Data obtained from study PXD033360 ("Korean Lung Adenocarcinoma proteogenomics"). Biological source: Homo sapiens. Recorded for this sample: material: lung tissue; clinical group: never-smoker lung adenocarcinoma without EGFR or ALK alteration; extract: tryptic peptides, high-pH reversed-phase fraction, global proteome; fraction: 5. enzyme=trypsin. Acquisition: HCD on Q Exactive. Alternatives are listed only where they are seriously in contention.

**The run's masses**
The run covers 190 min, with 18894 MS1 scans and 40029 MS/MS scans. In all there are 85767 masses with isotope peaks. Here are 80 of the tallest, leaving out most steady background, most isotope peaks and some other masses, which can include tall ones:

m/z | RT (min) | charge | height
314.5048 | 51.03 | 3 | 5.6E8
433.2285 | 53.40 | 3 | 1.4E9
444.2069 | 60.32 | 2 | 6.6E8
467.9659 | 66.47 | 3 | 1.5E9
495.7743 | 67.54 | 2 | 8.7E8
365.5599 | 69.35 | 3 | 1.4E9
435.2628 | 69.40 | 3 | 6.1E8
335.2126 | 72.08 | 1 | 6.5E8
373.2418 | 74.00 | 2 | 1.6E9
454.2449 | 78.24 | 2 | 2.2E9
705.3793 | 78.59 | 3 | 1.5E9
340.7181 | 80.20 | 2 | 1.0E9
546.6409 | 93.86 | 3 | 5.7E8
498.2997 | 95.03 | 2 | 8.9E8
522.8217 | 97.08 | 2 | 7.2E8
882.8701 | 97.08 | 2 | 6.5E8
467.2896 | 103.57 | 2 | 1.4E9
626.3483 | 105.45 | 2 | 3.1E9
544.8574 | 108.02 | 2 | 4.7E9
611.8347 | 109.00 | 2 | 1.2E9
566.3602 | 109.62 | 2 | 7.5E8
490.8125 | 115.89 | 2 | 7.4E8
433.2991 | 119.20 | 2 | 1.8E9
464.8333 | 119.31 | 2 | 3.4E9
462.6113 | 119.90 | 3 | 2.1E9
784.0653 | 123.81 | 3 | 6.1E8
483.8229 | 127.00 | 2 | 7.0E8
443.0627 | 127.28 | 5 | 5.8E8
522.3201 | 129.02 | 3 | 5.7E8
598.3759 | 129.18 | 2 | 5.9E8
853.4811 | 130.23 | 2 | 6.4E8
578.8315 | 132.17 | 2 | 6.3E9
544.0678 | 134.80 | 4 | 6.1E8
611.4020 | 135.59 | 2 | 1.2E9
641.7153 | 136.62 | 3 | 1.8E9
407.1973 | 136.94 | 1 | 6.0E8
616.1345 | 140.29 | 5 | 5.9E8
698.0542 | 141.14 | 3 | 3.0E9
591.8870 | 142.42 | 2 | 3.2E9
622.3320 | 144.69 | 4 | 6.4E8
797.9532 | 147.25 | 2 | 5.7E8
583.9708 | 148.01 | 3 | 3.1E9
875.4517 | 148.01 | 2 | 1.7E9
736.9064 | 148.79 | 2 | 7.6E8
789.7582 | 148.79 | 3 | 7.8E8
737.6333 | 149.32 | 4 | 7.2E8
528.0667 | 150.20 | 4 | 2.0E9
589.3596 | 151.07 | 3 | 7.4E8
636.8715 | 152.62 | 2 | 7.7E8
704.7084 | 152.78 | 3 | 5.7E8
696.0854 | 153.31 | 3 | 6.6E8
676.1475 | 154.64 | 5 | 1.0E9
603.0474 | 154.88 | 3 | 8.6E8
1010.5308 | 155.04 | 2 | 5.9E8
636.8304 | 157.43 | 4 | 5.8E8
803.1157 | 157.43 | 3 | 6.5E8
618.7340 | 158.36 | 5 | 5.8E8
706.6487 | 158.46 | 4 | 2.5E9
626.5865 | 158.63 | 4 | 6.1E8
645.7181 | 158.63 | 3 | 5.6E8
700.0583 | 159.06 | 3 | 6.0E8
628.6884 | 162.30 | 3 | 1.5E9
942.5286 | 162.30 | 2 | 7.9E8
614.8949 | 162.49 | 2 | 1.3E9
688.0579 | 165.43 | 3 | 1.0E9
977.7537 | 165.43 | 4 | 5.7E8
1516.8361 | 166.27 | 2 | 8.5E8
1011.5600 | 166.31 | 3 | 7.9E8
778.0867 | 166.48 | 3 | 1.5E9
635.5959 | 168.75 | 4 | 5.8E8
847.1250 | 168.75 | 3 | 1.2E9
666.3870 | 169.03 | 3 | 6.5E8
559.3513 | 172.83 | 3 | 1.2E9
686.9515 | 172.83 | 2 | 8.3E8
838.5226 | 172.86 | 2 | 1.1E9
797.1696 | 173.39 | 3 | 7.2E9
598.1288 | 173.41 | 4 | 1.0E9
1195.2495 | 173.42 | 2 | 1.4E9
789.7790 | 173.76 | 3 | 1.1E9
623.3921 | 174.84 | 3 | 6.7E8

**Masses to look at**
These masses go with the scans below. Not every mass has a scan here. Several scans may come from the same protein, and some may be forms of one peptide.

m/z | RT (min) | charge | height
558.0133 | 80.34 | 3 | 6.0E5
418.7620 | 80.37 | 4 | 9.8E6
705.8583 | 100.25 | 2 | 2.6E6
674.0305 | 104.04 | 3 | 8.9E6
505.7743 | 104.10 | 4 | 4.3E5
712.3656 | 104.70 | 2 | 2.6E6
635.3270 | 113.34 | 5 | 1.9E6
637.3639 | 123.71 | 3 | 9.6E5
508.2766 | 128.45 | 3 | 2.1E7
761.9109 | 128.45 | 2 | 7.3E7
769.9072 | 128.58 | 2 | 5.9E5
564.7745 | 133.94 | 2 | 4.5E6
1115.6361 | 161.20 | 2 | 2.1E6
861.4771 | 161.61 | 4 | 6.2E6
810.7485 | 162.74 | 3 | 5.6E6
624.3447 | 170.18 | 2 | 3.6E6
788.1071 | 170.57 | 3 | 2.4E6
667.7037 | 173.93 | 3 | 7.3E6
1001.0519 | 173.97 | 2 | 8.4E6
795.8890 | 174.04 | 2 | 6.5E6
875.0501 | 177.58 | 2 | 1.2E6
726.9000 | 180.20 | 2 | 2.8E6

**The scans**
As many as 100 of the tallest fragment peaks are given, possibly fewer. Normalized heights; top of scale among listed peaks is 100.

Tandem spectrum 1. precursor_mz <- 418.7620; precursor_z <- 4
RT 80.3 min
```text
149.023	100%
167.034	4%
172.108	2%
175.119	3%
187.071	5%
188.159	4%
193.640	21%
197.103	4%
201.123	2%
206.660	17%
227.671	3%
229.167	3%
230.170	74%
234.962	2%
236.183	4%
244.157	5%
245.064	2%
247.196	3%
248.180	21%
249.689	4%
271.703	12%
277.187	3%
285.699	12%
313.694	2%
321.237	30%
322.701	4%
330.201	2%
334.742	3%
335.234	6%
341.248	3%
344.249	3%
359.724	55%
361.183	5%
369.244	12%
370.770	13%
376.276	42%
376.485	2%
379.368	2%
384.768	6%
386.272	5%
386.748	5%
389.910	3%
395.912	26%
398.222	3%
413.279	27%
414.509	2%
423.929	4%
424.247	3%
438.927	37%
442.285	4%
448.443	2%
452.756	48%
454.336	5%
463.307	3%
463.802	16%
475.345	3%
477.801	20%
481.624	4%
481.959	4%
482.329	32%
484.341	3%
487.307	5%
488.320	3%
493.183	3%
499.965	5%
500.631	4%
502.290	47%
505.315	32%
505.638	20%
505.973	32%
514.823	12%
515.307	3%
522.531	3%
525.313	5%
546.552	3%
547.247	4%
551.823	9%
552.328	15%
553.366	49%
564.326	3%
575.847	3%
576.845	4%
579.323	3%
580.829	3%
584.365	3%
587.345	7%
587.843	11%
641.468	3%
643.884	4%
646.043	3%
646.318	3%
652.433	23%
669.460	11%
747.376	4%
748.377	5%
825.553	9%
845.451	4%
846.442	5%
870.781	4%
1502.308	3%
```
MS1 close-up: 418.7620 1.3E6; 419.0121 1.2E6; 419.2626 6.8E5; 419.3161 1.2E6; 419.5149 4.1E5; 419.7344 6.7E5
Peak identities: 376.276 [y1 +K[TMT6plex]], 505.315 [y2 +E], 359.724 [y4++ +GR], 424.247 [y5++ +E], 452.756 [y6++ +G], 502.290 [y7++ +V], 551.823 [y8++ +V], 587.345 [y9++ +A], 643.884 [y10++ +I], 386.272 [b1 +[TMT6plex]-R], 193.640 [b1++], 285.699 [b3++ +IA], 669.460 [b4 +V], 335.234 [b4++], 384.768 [b5++ +V], 825.553 [b6 +G], 413.279 [b6++], 477.801 [b7++ +E], 584.365 [b9++ +GR], 389.910 [b9+++], 487.307 [y2-H2O], 244.157 [y2-H2O++], 322.701 [y3-NH3++], 482.329 [b2-NH3], 553.366 [b3-NH3], 277.187 [b3-NH3++], 652.433 [b4-NH3], 575.847 [b9-NH3++], 641.468 [a4], 414.509 [p-NH3++++], 187.071 [int. GE], 230.170 [whole tag]
First choice: [TMT6plex]-RIAVVGEGREK[TMT6plex]
Chance of being right: 99%
Other contenders: none found

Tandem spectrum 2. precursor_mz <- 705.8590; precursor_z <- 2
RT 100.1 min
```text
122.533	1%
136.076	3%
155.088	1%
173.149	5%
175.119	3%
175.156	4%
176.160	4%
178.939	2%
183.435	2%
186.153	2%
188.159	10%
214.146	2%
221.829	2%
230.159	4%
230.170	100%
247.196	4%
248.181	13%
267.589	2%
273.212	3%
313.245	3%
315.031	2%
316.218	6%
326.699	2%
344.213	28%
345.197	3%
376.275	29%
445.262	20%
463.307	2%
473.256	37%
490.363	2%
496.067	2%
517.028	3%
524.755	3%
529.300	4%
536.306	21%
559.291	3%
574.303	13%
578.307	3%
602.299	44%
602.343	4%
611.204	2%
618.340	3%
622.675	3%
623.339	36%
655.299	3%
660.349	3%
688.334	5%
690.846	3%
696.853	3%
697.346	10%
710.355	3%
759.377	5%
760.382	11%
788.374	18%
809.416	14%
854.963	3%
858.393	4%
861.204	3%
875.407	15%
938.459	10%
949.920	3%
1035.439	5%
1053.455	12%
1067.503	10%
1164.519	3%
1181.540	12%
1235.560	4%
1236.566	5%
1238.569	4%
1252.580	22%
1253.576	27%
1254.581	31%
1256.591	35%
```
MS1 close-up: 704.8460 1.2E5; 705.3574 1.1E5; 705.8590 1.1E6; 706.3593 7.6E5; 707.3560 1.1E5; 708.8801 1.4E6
Peak identities: 376.275 [y1 +K[TMT6plex]], 536.306 [y2 +C[Carbamidomethyl]], 623.339 [y3 +S], 809.416 [y4 +W], 938.459 [y5 +E], 1067.503 [y6 +E], 344.213 [b1 +[TMT6plex]-N], 473.256 [b2 +E], 602.299 [b3 +E], 788.374 [b4 +W], 875.407 [b5 +S], 1035.439 [b6 +C[Carbamidomethyl]], 316.218 [a1], 445.262 [a2], 574.303 [a3], 760.382 [a4], 696.853 [p-H2O++], 697.346 [p-NH3++], 230.170 [whole tag]
First choice: [TMT6plex]-NEEWSC[Carbamidomethyl]K[TMT6plex]
Chance of being right: 99%
Other contenders: none found

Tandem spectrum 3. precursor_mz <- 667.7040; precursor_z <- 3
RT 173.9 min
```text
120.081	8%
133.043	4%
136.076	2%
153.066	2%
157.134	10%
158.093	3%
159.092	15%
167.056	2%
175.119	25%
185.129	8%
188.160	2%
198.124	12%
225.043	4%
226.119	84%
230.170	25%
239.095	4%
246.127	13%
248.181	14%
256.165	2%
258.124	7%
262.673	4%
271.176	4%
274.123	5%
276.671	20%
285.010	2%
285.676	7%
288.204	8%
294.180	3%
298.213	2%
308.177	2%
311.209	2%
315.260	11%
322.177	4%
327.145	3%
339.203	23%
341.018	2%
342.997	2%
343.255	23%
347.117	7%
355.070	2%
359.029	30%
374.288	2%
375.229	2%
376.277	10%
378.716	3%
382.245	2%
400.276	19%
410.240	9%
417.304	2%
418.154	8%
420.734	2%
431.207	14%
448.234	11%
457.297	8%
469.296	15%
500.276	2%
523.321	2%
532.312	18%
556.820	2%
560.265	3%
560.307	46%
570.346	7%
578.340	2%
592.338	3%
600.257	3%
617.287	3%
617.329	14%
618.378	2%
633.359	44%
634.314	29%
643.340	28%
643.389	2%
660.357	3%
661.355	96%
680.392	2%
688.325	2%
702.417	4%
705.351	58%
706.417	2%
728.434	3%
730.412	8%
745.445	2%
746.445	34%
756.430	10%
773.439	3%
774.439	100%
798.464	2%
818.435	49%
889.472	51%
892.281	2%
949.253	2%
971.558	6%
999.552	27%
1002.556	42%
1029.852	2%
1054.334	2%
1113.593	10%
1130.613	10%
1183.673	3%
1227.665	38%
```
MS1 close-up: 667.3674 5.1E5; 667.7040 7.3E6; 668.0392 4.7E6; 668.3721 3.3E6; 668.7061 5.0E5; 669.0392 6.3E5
Peak identities: 175.119 [y1 +R], 288.204 [y2 +L], 448.234 [y3 +C[Carbamidomethyl]], 634.314 [y4 +W], 705.351 [y5 +A], 818.435 [y6 +I], 889.472 [y7 +A], 1002.556 [y8 +L], 1130.613 [y9 +Q], 1227.665 [y10 +P], 343.255 [b1 +[TMT6plex]-L], 400.276 [b2 +G], 560.307 [b3 +C[Carbamidomethyl]], 661.355 [b4 +T], 774.439 [b5 +L], 999.552 [b7 +PQ], 1183.673 [b9 +LA], 158.093 [y1-NH3], 271.176 [y2-NH3], 431.207 [y3-NH3], 617.287 [y4-NH3], 688.325 [y5-NH3], 1113.593 [y9-NH3], 643.340 [b4-H2O], 756.430 [b5-H2O], 315.260 [a1], 532.312 [a3], 633.359 [a4], 746.445 [a5], 971.558 [a7], 157.134 [int. LA-CO], 185.129 [int. LA], 198.124 [int. PQ-CO], 226.119 [int. PQ], 246.127 [int. C[Carbamidomethyl]L-CO], 256.165 [int. AIA], 258.124 [int. AW], 274.123 [int. C[Carbamidomethyl]L], 298.213 [int. LAI], 339.203 [int. LPQ], 347.117 [int. WC[Carbamidomethyl]], 410.240 [int. PQLA], 418.154 [int. AWC[Carbamidomethyl]], 523.321 [int. PQLAI], 133.043 [imm. C(cam)], 159.092 [imm. W], 230.170 [whole tag]
First choice: [TMT6plex]-LGC[Carbamidomethyl]TLPQLAIAWC[Carbamidomethyl]LR
Chance of being right: 99%
Other contenders: none found

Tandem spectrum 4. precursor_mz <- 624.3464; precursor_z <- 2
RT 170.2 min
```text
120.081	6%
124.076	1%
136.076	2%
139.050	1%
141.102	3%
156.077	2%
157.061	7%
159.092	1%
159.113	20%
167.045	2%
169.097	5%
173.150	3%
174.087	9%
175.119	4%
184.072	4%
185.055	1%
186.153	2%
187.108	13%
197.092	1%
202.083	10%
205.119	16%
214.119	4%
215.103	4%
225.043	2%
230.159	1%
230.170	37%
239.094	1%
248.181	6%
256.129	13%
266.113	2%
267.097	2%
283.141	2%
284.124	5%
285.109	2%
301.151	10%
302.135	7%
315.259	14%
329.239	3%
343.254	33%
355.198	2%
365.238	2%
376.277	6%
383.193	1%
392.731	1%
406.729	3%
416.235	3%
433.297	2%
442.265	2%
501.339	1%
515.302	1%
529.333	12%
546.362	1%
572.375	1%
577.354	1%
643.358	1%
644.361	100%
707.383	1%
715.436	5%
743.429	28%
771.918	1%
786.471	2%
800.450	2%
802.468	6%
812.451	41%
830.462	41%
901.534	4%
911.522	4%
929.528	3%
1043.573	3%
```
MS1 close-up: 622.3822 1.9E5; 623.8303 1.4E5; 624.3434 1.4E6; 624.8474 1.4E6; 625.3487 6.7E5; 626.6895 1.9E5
Peak identities: 205.119 [y2 +SV], 343.254 [b1 +[TMT6plex]-I], 529.333 [b2 +W], 644.361 [b3 +D], 743.429 [b4 +V], 830.462 [b5 +S], 929.528 [b6 +V], 1043.573 [b7 +N], 187.108 [y2-H2O], 301.151 [y3-H2O], 302.135 [y3-NH3], 812.451 [b5-H2O], 911.522 [b6-H2O], 315.259 [a1], 501.339 [a2], 715.436 [a4], 802.468 [a5], 901.534 [a6], 174.087 [int. NS-CO], 184.072 [int. NS-H2O], 202.083 [int. NS], 214.119 [int. VN], 215.103 [int. DV], 159.092 [imm. W], 230.170 [whole tag]
First choice: [TMT6plex]-IWDVSVNSV
Chance of being right: 99%
Other contenders: none found

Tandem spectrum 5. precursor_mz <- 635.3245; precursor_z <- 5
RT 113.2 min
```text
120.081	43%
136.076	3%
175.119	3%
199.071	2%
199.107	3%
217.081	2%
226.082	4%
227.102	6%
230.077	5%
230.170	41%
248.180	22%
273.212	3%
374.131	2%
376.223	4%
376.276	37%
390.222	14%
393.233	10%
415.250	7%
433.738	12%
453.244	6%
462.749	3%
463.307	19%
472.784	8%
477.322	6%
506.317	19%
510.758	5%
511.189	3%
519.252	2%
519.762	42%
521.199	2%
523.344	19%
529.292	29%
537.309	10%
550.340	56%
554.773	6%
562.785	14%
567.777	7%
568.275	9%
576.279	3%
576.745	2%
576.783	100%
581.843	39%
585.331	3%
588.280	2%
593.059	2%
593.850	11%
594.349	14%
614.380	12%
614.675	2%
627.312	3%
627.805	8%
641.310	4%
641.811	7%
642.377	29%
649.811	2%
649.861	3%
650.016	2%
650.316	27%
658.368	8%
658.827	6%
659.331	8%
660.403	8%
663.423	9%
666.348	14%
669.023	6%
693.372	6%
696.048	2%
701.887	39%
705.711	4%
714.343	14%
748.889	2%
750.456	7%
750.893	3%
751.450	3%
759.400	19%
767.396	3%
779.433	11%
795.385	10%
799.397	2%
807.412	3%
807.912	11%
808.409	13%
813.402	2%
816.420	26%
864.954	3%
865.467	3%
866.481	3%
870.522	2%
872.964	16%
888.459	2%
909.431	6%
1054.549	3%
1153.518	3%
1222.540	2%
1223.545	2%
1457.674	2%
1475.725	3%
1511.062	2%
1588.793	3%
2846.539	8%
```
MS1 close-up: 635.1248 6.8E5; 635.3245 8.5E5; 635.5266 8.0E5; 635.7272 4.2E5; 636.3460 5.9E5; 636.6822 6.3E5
Peak identities: 376.276 [y1 +K[TMT6plex]], 523.344 [y2 +F], 660.403 [y3 +H], 472.784 [y5++ +RQ], 537.309 [y6++ +E], 593.850 [y7++ +I], 658.368 [y8++ +E], 701.887 [y9++ +S], 759.400 [y10++ +D], 816.420 [y11++ +N], 872.964 [y12++ +L], 415.250 [b2 +[TMT6plex]-AN], 529.292 [b3 +N], 642.377 [b4 +L], 779.433 [b5 +H], 390.222 [b5++], 433.738 [b6++ +S], 519.762 [b8++ +GD], 576.783 [b9++ +N], 650.316 [b10++ +F], 714.343 [b11++ +Q], 795.385 [b19+++], 506.317 [y2-NH3], 585.331 [y7-NH3++], 649.861 [y8-NH3++], 693.372 [y9-NH3++], 750.893 [y10-NH3++], 807.412 [y11-H2O++], 807.912 [y11-NH3++], 453.244 [b7-H2O++], 510.758 [b8-H2O++], 567.777 [b9-H2O++], 568.275 [b9-NH3++], 641.310 [b10-H2O++], 641.811 [b10-NH3++], 273.212 [a1], 614.380 [a4], 199.071 [int. SE-H2O], 217.081 [int. SE], 230.077 [int. DN], 374.131 [int. SGDN], 120.081 [imm. F], 230.170 [whole tag], 594.349 [y7++ 13C], 808.409 [y11-NH3++ 13C]
First choice: [TMT6plex]-ANNLHSGDNFQLNDSEIERQHFK[TMT6plex] isolated at M+1
Chance of being right: 99%
Other contenders: none found

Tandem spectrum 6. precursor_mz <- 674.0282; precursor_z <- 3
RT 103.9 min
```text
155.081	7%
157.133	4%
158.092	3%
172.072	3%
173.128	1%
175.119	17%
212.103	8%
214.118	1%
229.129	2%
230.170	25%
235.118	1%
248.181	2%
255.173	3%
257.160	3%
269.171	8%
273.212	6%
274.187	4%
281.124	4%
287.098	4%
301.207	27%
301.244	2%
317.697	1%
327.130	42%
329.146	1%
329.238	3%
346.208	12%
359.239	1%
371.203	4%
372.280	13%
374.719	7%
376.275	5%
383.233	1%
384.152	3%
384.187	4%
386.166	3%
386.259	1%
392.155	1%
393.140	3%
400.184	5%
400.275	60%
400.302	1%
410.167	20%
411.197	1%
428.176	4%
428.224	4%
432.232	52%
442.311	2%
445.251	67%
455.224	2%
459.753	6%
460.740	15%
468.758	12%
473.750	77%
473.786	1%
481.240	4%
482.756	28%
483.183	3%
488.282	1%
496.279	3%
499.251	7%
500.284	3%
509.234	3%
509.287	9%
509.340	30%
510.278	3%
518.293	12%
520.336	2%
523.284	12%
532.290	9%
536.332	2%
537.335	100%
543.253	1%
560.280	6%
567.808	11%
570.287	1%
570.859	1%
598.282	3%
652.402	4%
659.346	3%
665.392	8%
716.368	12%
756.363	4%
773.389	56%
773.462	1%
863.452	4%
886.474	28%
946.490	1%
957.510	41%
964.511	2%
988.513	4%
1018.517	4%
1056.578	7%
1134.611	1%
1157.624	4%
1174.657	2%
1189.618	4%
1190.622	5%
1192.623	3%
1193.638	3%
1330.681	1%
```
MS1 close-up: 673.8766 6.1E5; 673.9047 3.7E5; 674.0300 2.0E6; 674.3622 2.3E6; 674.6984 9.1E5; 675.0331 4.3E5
Peak identities: 175.119 [y1 +R], 274.187 [y2 +V], 445.251 [y4 +GN], 560.280 [y5 +D], 659.346 [y6 +V], 716.368 [y7 +G], 773.389 [y8 +G], 886.474 [y9 +I], 957.510 [y10 +A], 1056.578 [y11 +V], 1157.624 [y12 +T], 301.207 [b1 +[TMT6plex]-A], 400.275 [b2 +V], 537.335 [b3 +H], 269.171 [b3++], 317.697 [b4++ +P], 346.208 [b5++ +G], 374.719 [b6++ +G], 863.452 [b7 +D], 432.232 [b7++], 964.511 [b8 +T], 482.756 [b8++], 532.290 [b9++ +V], 1134.611 [b10 +A], 567.808 [b10++], 158.092 [y1-NH3], 257.160 [y2-NH3], 371.203 [y3-NH3], 428.224 [y4-NH3], 543.253 [y5-NH3], 756.363 [y8-NH3], 946.490 [b8-H2O], 473.750 [b8-H2O++], 523.284 [b9-H2O++], 273.212 [a1], 372.280 [a2], 509.340 [a3], 155.081 [int. PG], 172.072 [int. GN], 212.103 [int. PGG], 214.118 [int. NV], 235.118 [int. HP], 287.098 [int. DGN], 327.130 [int. PGGD], 329.146 [int. GGVD], 386.166 [int. VDGN], 428.176 [int. PGGDT], 230.170 [whole tag]
First choice: [TMT6plex]-AVHPGGDTVAIGGVDGNVR
Chance of being right: 99%
Other contenders: none found

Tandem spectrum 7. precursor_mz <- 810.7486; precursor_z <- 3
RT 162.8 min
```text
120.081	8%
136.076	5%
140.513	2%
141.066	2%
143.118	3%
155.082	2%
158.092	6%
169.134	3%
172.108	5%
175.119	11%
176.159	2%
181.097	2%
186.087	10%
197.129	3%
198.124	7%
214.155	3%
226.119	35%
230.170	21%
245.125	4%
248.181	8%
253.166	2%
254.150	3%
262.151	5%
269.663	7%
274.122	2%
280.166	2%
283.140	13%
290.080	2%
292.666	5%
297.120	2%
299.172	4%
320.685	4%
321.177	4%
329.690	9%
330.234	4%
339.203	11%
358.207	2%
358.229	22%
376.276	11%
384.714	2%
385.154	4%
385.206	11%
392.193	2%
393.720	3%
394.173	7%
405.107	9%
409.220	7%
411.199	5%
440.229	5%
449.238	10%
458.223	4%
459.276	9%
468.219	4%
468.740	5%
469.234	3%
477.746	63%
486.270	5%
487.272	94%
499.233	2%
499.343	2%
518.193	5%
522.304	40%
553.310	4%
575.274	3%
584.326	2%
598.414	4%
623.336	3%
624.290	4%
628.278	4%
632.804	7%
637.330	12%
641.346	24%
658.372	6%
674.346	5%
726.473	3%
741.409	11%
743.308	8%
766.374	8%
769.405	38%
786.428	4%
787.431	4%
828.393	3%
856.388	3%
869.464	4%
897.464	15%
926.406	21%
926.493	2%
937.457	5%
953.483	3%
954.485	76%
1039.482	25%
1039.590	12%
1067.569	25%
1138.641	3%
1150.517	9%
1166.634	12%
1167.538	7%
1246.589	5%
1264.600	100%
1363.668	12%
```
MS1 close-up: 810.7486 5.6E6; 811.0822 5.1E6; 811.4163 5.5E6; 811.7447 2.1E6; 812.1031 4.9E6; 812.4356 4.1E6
Peak identities: 175.119 [y1 +R], 262.151 [y2 +S], 409.220 [y3 +F], 522.304 [y4 +L], 637.330 [y5 +D], 766.374 [y6 +E], 926.406 [y7 +C[Carbamidomethyl]], 1039.482 [y8 +L], 1167.538 [y9 +Q], 1264.600 [y10 +P], 632.804 [y10++], 1363.668 [y11 +V], 358.229 [b1 +[TMT6plex]-Q], 487.272 [b2 +E], 584.326 [b3 +P], 641.346 [b4 +G], 769.405 [b5 +Q], 897.464 [b6 +Q], 954.485 [b7 +G], 1067.569 [b8 +I], 1166.634 [b9 +V], 158.092 [y1-NH3], 245.125 [y2-NH3], 392.193 [y3-NH3], 1150.517 [y9-NH3], 575.274 [y9-H2O++], 1246.589 [y10-H2O], 624.290 [y10-NH3++], 623.336 [b4-H2O], 937.457 [b7-NH3], 330.234 [a1], 459.276 [a2], 741.409 [a5], 869.464 [a6], 926.493 [a7], 1138.641 [a9], 155.082 [int. PG], 169.134 [int. VP-CO], 186.087 [int. GQ], 197.129 [int. VP], 198.124 [int. PQ-CO], 226.119 [int. PQ], 274.122 [int. LC[Carbamidomethyl]], 283.140 [int. PGQ], 290.080 [int. C[Carbamidomethyl]E], 299.172 [int. QGI], 339.203 [int. PQL], 405.107 [int. C[Carbamidomethyl]ED], 411.199 [int. PGQQ], 468.219 [int. PGQQG], 499.233 [int. PQLC[Carbamidomethyl]], 518.193 [int. LC[Carbamidomethyl]ED], 628.278 [int. PQLC[Carbamidomethyl]E], 743.308 [int. PQLC[Carbamidomethyl]ED], 120.081 [imm. F], 230.170 [whole tag]
First choice: [TMT6plex]-QEPGQQGIVPQLC[Carbamidomethyl]EDLFSR
Chance of being right: 99%
Other contenders: none found

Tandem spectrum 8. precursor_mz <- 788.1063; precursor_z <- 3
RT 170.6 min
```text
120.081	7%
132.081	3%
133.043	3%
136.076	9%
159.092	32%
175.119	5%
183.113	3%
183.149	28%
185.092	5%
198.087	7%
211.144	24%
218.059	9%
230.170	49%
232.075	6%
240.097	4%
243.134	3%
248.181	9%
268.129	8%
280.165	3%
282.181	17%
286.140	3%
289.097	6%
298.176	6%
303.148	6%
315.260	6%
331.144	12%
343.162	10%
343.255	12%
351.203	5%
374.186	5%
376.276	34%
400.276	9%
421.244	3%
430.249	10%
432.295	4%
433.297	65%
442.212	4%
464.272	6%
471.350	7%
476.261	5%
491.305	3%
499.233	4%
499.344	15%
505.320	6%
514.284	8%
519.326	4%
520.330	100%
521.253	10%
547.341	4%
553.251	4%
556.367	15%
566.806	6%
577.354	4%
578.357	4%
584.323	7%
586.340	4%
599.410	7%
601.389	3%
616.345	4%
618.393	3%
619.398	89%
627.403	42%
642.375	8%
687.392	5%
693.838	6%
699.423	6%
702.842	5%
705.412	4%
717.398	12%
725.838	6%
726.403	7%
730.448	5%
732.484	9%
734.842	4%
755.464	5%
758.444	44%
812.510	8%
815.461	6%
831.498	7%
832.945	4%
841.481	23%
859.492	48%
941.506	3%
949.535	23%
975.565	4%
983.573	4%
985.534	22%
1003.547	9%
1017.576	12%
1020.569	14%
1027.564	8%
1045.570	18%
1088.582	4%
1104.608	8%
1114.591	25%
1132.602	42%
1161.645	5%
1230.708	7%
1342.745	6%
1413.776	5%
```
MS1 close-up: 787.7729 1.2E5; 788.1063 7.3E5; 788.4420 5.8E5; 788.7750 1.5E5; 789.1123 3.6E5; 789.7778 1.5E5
Peak identities: 376.276 [y1 +K[TMT6plex]], 433.297 [y2 +G], 520.330 [y3 +S], 619.398 [y4 +V], 732.484 [y5 +I], 949.535 [y7 +C[Carbamidomethyl]G], 1020.569 [y8 +A], 1230.708 [y10 +PL], 343.255 [b1 +[TMT6plex]-I], 400.276 [b2 +G], 499.344 [b3 +V], 556.367 [b4 +G], 627.403 [b5 +A], 758.444 [b6 +M], 859.492 [b7 +T], 1045.570 [b8 +W], 1132.602 [b9 +S], 1342.745 [b11 +PL], 1413.776 [b12 +A], 601.389 [y4-H2O], 1003.547 [y8-NH3], 841.481 [b7-H2O], 1027.564 [b8-H2O], 1114.591 [b9-H2O], 315.260 [a1], 471.350 [a3], 599.410 [a5], 730.448 [a6], 831.498 [a7], 1017.576 [a8], 1104.608 [a9], 183.149 [int. PL-CO], 185.092 [int. SP], 211.144 [int. PL], 218.059 [int. C[Carbamidomethyl]G], 232.075 [int. AC[Carbamidomethyl]], 280.165 [int. SPL-H2O], 282.181 [int. PLA], 289.097 [int. AC[Carbamidomethyl]G], 298.176 [int. SPL], 331.144 [int. C[Carbamidomethyl]GI], 442.212 [int. PLAC[Carbamidomethyl]], 499.233 [int. PLAC[Carbamidomethyl]G], 133.043 [imm. C(cam)], 159.092 [imm. W], 230.170 [whole tag]
First choice: [TMT6plex]-IGVGAMTWSPLAC[Carbamidomethyl]GIVSGK[TMT6plex]
Chance of being right: 99%
Other contenders: none found

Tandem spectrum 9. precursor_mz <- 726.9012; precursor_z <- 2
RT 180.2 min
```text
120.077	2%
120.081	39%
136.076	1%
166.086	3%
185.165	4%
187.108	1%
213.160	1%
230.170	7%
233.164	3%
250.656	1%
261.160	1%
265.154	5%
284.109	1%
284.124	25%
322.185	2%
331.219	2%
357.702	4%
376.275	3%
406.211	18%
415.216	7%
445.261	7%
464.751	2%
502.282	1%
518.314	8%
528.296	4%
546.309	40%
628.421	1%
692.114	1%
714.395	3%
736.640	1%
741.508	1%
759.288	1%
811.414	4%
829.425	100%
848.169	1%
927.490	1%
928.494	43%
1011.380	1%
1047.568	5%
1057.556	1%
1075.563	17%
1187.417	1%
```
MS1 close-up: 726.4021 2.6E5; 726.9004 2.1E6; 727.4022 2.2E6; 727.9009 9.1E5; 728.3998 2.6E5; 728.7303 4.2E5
Peak identities: 166.086 [y1 +F], 265.154 [y2 +V], 331.219 [b1 +[TMT6plex]-T], 445.261 [b2 +N], 546.309 [b3 +T], 714.395 [b5 +PA], 829.425 [b6 +D], 928.494 [b7 +V], 1075.563 [b8 +F], 528.296 [b3-H2O], 811.414 [b6-H2O], 1057.556 [b8-H2O], 518.314 [a3], 1047.568 [a8], 185.165 [int. IV-CO], 213.160 [int. IV], 233.164 [int. FI-CO], 261.160 [int. FI], 284.124 [int. PAD], 120.081 [imm. F], 230.170 [whole tag]
First choice: [TMT6plex]-TNTPADVFIVF
Chance of being right: 99%
Other contenders: none found

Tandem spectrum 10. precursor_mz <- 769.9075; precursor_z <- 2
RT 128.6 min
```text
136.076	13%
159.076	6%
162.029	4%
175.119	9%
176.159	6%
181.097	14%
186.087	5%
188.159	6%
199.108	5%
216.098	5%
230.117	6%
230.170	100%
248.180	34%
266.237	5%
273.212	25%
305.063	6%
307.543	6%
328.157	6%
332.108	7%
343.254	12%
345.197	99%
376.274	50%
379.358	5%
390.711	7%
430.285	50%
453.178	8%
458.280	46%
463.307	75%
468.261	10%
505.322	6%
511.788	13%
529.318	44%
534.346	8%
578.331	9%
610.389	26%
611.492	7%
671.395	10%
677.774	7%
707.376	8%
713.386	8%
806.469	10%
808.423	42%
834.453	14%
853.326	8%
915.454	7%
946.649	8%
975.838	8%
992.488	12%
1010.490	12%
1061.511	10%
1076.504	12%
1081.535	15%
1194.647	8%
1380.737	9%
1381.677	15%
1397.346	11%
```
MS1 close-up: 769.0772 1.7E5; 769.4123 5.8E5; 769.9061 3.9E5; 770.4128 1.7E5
Peak identities: 376.274 [y1 +K[TMT6plex]], 463.307 [y2 +S], 578.331 [y3 +D], 707.376 [y4 +E], 808.423 [y5 +T], 1010.490 [y6 +W[Oxidation]], 1081.535 [y7 +A], 345.197 [b1 +[TMT6plex]-D], 458.280 [b2 +I], 529.318 [b3 +A], 1076.504 [b7], 992.488 [y6-H2O], 713.386 [b4-H2O], 430.285 [a2], 332.108 [int. EDS], 230.170 [whole tag]
First choice: [TMT6plex]-DIAW[Oxidation]TEDSK[TMT6plex]
Chance of being right: 90%
Other contenders: none found

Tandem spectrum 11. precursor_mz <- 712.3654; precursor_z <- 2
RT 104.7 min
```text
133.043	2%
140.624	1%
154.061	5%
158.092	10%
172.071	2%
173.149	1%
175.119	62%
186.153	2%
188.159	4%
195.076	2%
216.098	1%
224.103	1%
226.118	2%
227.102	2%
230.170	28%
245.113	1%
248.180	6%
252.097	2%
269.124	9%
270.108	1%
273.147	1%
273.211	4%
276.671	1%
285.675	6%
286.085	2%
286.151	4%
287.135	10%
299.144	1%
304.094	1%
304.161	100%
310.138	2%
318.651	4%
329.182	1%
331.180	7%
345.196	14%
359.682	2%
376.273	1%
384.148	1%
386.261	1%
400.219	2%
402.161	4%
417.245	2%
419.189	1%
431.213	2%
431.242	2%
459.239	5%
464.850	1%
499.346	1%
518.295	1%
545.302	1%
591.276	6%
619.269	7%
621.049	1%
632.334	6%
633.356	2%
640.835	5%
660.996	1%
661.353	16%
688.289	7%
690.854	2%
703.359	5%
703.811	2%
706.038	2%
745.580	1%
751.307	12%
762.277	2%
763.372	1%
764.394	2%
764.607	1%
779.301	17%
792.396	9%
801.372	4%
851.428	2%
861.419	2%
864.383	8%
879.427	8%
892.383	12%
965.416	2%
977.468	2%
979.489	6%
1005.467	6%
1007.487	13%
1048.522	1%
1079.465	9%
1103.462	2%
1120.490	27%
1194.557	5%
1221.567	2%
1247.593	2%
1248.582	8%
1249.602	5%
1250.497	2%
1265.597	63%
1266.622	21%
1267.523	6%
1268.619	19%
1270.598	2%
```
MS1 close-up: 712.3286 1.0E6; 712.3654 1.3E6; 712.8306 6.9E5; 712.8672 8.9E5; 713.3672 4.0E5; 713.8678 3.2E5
Peak identities: 175.119 [y1 +R], 304.161 [y2 +E], 417.245 [y3 +L], 545.302 [y4 +Q], 632.334 [y5 +S], 763.372 [y6 +M], 640.835 [y8++ +C[Carbamidomethyl]K[TMT6plex]], 304.094 [b2 +[Acetyl]-TC[Carbamidomethyl]], 661.353 [b3 +K[TMT6plex]], 792.396 [b4 +M], 879.427 [b5 +S], 1007.487 [b6 +Q], 1249.602 [b8 +LE], 158.092 [y1-NH3], 286.151 [y2-H2O], 287.135 [y2-NH3], 400.219 [y3-NH3], 286.085 [b2-H2O], 861.419 [b5-H2O], 431.213 [b5-H2O++], 633.356 [a3], 764.394 [a4], 851.428 [a5], 979.489 [a6], 703.359 [p-H2O++], 329.182 [int. SQL], 133.043 [imm. C(cam)], 230.170 [whole tag]
First choice: [Acetyl]-TC[Carbamidomethyl]K[TMT6plex]MSQLER
Chance of being right: 99%
Other contenders: none found
Likely also present: [TMT6plex]-DNC[Carbamidomethyl]C[Carbamidomethyl]ILDER, charge 2, m/z 712.33; its peaks: 419.189 [y3], 459.239 [b2], 619.269 [b3], 779.301 [b4], 892.383 [b5], 965.416 [y7], 1005.467 [b6], 1079.465 [y8], 1120.490 [b7]

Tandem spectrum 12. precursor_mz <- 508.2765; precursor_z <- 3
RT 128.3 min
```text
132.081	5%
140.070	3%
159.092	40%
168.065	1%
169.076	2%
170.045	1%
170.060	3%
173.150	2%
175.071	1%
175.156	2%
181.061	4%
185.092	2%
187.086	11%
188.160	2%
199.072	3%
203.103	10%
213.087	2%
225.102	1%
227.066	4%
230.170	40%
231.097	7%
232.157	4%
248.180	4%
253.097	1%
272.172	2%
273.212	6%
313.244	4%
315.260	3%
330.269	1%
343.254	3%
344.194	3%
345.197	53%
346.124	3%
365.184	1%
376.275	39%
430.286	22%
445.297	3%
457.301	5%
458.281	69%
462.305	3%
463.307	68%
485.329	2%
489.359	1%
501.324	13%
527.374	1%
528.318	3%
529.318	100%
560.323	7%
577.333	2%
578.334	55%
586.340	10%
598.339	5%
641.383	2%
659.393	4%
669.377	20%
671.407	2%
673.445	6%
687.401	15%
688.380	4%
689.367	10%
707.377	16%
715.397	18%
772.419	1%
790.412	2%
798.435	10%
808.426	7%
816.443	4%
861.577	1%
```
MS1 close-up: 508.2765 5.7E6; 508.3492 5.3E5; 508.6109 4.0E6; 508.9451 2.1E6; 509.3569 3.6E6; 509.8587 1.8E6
Relative to scan 10, this peptide measures about 15.99 Da lighter. The peaks in common include that scan's b1, b2, b3, y1, y2, y3, y4 and y5.
Peak identities: 376.275 [y1 +K[TMT6plex]], 463.307 [y2 +S], 232.157 [y2++], 578.334 [y3 +D], 707.377 [y4 +E], 808.426 [y5 +T], 345.197 [b1 +[TMT6plex]-D], 458.281 [b2 +I], 529.318 [b3 +A], 715.397 [b4 +W], 816.443 [b5 +T], 445.297 [y2-H2O], 560.323 [y3-H2O], 689.367 [y4-H2O], 790.412 [y5-H2O], 798.435 [b5-H2O], 430.286 [a2], 501.324 [a3], 687.401 [a4], 203.103 [int. TE-CO], 213.087 [int. TE-H2O], 231.097 [int. TE], 346.124 [int. TED], 159.092 [imm. W], 230.170 [whole tag]
First choice: [TMT6plex]-DIAWTEDSK[TMT6plex]
Chance of being right: 99%
Other contenders: none found

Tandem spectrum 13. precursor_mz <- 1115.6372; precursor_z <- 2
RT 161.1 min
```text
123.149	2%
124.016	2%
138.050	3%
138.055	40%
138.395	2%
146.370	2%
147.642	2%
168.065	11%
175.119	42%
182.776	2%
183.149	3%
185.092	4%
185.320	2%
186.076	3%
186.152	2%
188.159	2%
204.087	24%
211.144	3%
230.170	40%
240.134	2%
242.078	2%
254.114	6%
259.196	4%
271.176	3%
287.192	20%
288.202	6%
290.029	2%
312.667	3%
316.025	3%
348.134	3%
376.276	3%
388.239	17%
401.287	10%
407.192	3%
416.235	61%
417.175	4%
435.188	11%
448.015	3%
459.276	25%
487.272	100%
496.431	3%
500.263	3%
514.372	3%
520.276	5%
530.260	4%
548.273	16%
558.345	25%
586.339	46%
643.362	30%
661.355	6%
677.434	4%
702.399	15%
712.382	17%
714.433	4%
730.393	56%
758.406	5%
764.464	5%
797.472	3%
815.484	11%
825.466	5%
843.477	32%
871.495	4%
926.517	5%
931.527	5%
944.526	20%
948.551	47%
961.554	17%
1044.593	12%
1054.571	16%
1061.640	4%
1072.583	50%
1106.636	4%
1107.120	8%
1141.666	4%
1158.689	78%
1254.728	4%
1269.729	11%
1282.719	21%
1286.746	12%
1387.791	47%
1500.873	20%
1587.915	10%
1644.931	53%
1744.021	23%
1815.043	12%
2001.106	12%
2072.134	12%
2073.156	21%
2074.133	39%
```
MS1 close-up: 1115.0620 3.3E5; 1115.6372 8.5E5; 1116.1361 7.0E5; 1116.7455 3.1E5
Peak identities: 175.119 [y1 +R], 288.202 [y2 +I], 401.287 [y3 +I], 514.372 [y4 +L], 677.434 [y5 +Y], 764.464 [y6 +S], 948.551 [y8 +PS], 1061.640 [y9 +L], 1158.689 [y10 +P], 1286.746 [y11 +Q], 1387.791 [y12 +T], 1500.873 [y13 +I], 1587.915 [y14 +S], 1644.931 [y15 +G], 1815.043 [y17 +AV], 287.192 [b1 +[TMT6plex]-G], 416.235 [b2 +E], 487.272 [b3 +A], 586.339 [b4 +V], 643.362 [b5 +G], 730.393 [b6 +S], 843.477 [b7 +I], 944.526 [b8 +T], 1072.583 [b9 +Q], 1282.719 [b11 +PL], 271.176 [y2-NH3], 931.527 [y8-NH3], 1141.666 [y10-NH3], 1269.729 [y11-NH3], 712.382 [b6-H2O], 825.466 [b7-H2O], 926.517 [b8-H2O], 1054.571 [b9-H2O], 259.196 [a1], 388.239 [a2], 459.276 [a3], 558.345 [a4], 702.399 [a6], 815.484 [a7], 1044.593 [a9], 1254.728 [a11], 1106.636 [p-H2O++], 1107.120 [p-NH3++], 183.149 [int. PL-CO], 185.092 [int. PS], 211.144 [int. PL], 435.188 [int. PSSY], 548.273 [int. PSSYL], 661.355 [int. PSSYLI], 230.170 [whole tag]
First choice: [TMT6plex]-GEAVGSITQPLPSSYLIIR
Chance of being right: 99%
Other contenders: none found

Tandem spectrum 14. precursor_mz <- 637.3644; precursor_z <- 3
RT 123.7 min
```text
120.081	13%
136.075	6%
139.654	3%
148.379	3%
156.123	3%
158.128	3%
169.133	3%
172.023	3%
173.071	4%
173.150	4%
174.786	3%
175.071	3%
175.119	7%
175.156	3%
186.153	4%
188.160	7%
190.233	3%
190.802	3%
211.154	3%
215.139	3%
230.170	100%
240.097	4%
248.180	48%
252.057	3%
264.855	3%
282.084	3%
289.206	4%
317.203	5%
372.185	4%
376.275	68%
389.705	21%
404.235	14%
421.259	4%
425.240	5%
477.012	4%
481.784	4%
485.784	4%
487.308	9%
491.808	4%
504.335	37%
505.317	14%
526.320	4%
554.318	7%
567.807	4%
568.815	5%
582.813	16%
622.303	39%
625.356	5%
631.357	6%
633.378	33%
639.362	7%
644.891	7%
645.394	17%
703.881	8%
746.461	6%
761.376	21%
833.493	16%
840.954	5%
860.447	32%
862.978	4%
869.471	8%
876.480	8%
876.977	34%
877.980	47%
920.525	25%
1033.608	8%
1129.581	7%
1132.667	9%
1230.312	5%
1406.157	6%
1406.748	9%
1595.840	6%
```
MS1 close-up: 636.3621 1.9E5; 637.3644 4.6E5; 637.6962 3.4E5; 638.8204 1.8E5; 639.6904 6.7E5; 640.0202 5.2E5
Peak identities: 376.275 [y1 +K[TMT6plex]], 504.335 [y2 +Q], 633.378 [y3 +E], 746.461 [y4 +I], 833.493 [y5 +S], 920.525 [y6 +S], 1033.608 [y7 +I], 1132.667 [y8 +V], 644.891 [y9++ +R], 317.203 [b1 +[TMT6plex]-S], 404.235 [b2 +S], 622.303 [b3 +W[Dioxidation]], 389.705 [b4++ +R], 582.813 [b8++], 639.362 [b9++ +I], 1406.748 [b10 +E], 703.881 [b10++], 487.308 [y2-NH3], 761.376 [b4-NH3], 860.447 [b5-NH3], 289.206 [a1], 631.357 [p-H2O+++], 175.071 [int. SS], 230.170 [whole tag]
First choice: [TMT6plex]-SSW[Dioxidation]RVISSIEQK[TMT6plex]
Chance of being right: 90%
Other contenders: none found

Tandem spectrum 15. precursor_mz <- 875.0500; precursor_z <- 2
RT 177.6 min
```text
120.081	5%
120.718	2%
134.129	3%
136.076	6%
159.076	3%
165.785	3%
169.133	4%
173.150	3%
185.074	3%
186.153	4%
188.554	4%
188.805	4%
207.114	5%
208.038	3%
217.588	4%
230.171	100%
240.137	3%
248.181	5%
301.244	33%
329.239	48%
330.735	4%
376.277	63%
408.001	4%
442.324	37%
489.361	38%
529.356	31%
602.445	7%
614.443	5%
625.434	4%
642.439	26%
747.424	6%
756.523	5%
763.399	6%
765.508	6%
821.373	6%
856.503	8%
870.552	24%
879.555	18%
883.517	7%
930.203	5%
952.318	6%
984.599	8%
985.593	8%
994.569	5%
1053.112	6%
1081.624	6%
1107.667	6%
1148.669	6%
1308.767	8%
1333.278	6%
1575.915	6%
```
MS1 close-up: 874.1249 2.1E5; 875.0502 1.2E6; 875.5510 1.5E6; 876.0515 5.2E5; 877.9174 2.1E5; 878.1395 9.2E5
Peak identities: 376.277 [y1 +K[TMT6plex]], 489.361 [y2 +I], 602.445 [y3 +L], 765.508 [y4 +Y], 879.555 [y5 +N], 994.569 [y6 +D], 1107.667 [y7 +L], 329.239 [b1 +[TMT6plex]-V], 442.324 [b2 +L], 529.356 [b3 +S], 642.439 [b4 +L], 870.552 [b6 +LD], 984.599 [b7 +N], 301.244 [a1], 614.443 [a4], 136.076 [imm. Y], 230.171 [whole tag]
First choice: [TMT6plex]-VLSLLDNYLIK[TMT6plex]
Chance of being right: 99%
Other contenders: none found

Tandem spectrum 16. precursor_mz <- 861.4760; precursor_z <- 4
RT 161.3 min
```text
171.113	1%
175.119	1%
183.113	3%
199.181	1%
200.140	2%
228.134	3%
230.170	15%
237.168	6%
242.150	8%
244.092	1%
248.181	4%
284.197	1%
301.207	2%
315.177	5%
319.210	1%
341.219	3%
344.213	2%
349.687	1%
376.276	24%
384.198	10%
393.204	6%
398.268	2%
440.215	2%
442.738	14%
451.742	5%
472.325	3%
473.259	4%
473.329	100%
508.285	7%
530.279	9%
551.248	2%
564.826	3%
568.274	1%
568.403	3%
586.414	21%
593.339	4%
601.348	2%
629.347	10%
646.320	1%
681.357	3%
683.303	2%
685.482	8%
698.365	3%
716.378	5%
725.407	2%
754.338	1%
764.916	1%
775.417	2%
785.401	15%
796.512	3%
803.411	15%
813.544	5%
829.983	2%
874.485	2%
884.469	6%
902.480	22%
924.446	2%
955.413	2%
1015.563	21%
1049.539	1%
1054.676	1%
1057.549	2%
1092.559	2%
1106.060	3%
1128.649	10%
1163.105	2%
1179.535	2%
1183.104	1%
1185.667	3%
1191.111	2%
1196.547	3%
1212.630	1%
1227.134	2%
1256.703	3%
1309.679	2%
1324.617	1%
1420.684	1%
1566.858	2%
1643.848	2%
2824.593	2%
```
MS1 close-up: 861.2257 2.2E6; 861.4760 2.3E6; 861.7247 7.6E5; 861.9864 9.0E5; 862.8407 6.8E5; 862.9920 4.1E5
Peak identities: 376.276 [y1 +K[TMT6plex]], 473.329 [y2 +P], 237.168 [y2++], 586.414 [y3 +L], 685.482 [y4 +V], 813.544 [y5 +Q], 1054.676 [y8 +GAI], 344.213 [b1 +[TMT6plex]-N], 473.259 [b2 +E], 530.279 [b3 +G], 629.347 [b4 +V], 716.378 [b5 +S], 803.411 [b6 +S], 902.480 [b7 +V], 1015.563 [b8 +L], 1128.649 [b9 +L], 1185.667 [b10 +G], 1256.703 [b11 +A], 1643.848 [b15], 568.403 [y3-H2O], 796.512 [y5-NH3], 698.365 [b5-H2O], 785.401 [b6-H2O], 884.469 [b7-H2O], 601.348 [a4], 775.417 [a6], 874.485 [a7], 171.113 [int. LG], 200.140 [int. NI-CO], 228.134 [int. NI], 242.150 [int. QL], 244.092 [int. DQ], 284.197 [int. LLG], 341.219 [int. IQV], 230.170 [whole tag]
First choice: [TMT6plex]-NEGVSSVLLGASNADQLM[Oxidation]ENIGAIQVLPK[TMT6plex] isolated at M+1
Chance of being right: 95%
Other contenders: none found

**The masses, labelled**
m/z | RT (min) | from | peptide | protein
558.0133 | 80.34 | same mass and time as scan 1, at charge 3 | [TMT6plex]-RIAVVGEGREK[TMT6plex] | WDR1
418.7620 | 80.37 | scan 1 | [TMT6plex]-RIAVVGEGREK[TMT6plex] | WDR1
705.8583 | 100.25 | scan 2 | [TMT6plex]-NEEWSC[Carbamidomethyl]K[TMT6plex] | OSBPL8
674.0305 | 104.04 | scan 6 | [TMT6plex]-AVHPGGDTVAIGGVDGNVR | WDR1
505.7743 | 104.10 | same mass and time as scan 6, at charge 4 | [TMT6plex]-AVHPGGDTVAIGGVDGNVR | WDR1
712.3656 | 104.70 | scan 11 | [Acetyl]-TC[Carbamidomethyl]K[TMT6plex]MSQLER | S100A9
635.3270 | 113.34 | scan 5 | [TMT6plex]-ANNLHSGDNFQLNDSEIERQHFK[TMT6plex] isolated at M+1 | OSBPL8
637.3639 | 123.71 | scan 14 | [TMT6plex]-SSW[Dioxidation]RVISSIEQK[TMT6plex] | YWHAG (or a close relative)
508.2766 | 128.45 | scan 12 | [TMT6plex]-DIAWTEDSK[TMT6plex] | WDR1
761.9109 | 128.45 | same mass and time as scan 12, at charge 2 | [TMT6plex]-DIAWTEDSK[TMT6plex] | WDR1
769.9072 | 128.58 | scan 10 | [TMT6plex]-DIAW[Oxidation]TEDSK[TMT6plex] | WDR1
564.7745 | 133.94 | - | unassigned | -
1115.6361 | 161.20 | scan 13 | [TMT6plex]-GEAVGSITQPLPSSYLIIR | OSBPL8
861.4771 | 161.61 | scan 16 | [TMT6plex]-NEGVSSVLLGASNADQLM[Oxidation]ENIGAIQVLPK[TMT6plex] isolated at M+1 | KCNAB2
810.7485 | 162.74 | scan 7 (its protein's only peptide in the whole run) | [TMT6plex]-QEPGQQGIVPQLC[Carbamidomethyl]EDLFSR | KIF1C (rests on one peptide)
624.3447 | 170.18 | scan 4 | [TMT6plex]-IWDVSVNSV | WDR1
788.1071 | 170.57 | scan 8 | [TMT6plex]-IGVGAMTWSPLAC[Carbamidomethyl]GIVSGK[TMT6plex] | KCNAB2
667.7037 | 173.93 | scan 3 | [TMT6plex]-LGC[Carbamidomethyl]TLPQLAIAWC[Carbamidomethyl]LR | KCNAB2
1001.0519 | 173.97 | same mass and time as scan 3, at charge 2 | [TMT6plex]-LGC[Carbamidomethyl]TLPQLAIAWC[Carbamidomethyl]LR | KCNAB2
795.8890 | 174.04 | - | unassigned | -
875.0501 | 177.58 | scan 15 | [TMT6plex]-VLSLLDNYLIK[TMT6plex] | YWHAG
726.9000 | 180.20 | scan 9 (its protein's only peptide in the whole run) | [TMT6plex]-TNTPADVFIVF | RO60 (rests on one peptide)

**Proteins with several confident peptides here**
- Scans 1, 4, 6, 10 and 12: 4 peptides of WD repeat-containing protein 1 (WDR1, O75083). These scans cover residues 107-126, 260-268 and 452-470 of its 606 residues.
- Scans 2, 5 and 13: 3 peptides of Oxysterol-binding protein-related protein 8 (OSBPL8, Q9BZF1). These scans cover residues 228-246, 300-322 and 724-730 of its 889 residues.
- Scans 3, 8 and 16: 3 peptides of Voltage-gated potassium channel subunit beta-2 (KCNAB2, Q13303). These scans cover residues 236-254 and 299-342 of its 367 residues.
- Scans 14 and 15: 2 peptides of 14-3-3 protein gamma (YWHAG, P61981). These scans cover residues 58-69 and 100-110 of its 247 residues. 1 of the peptides could also come from a close relative.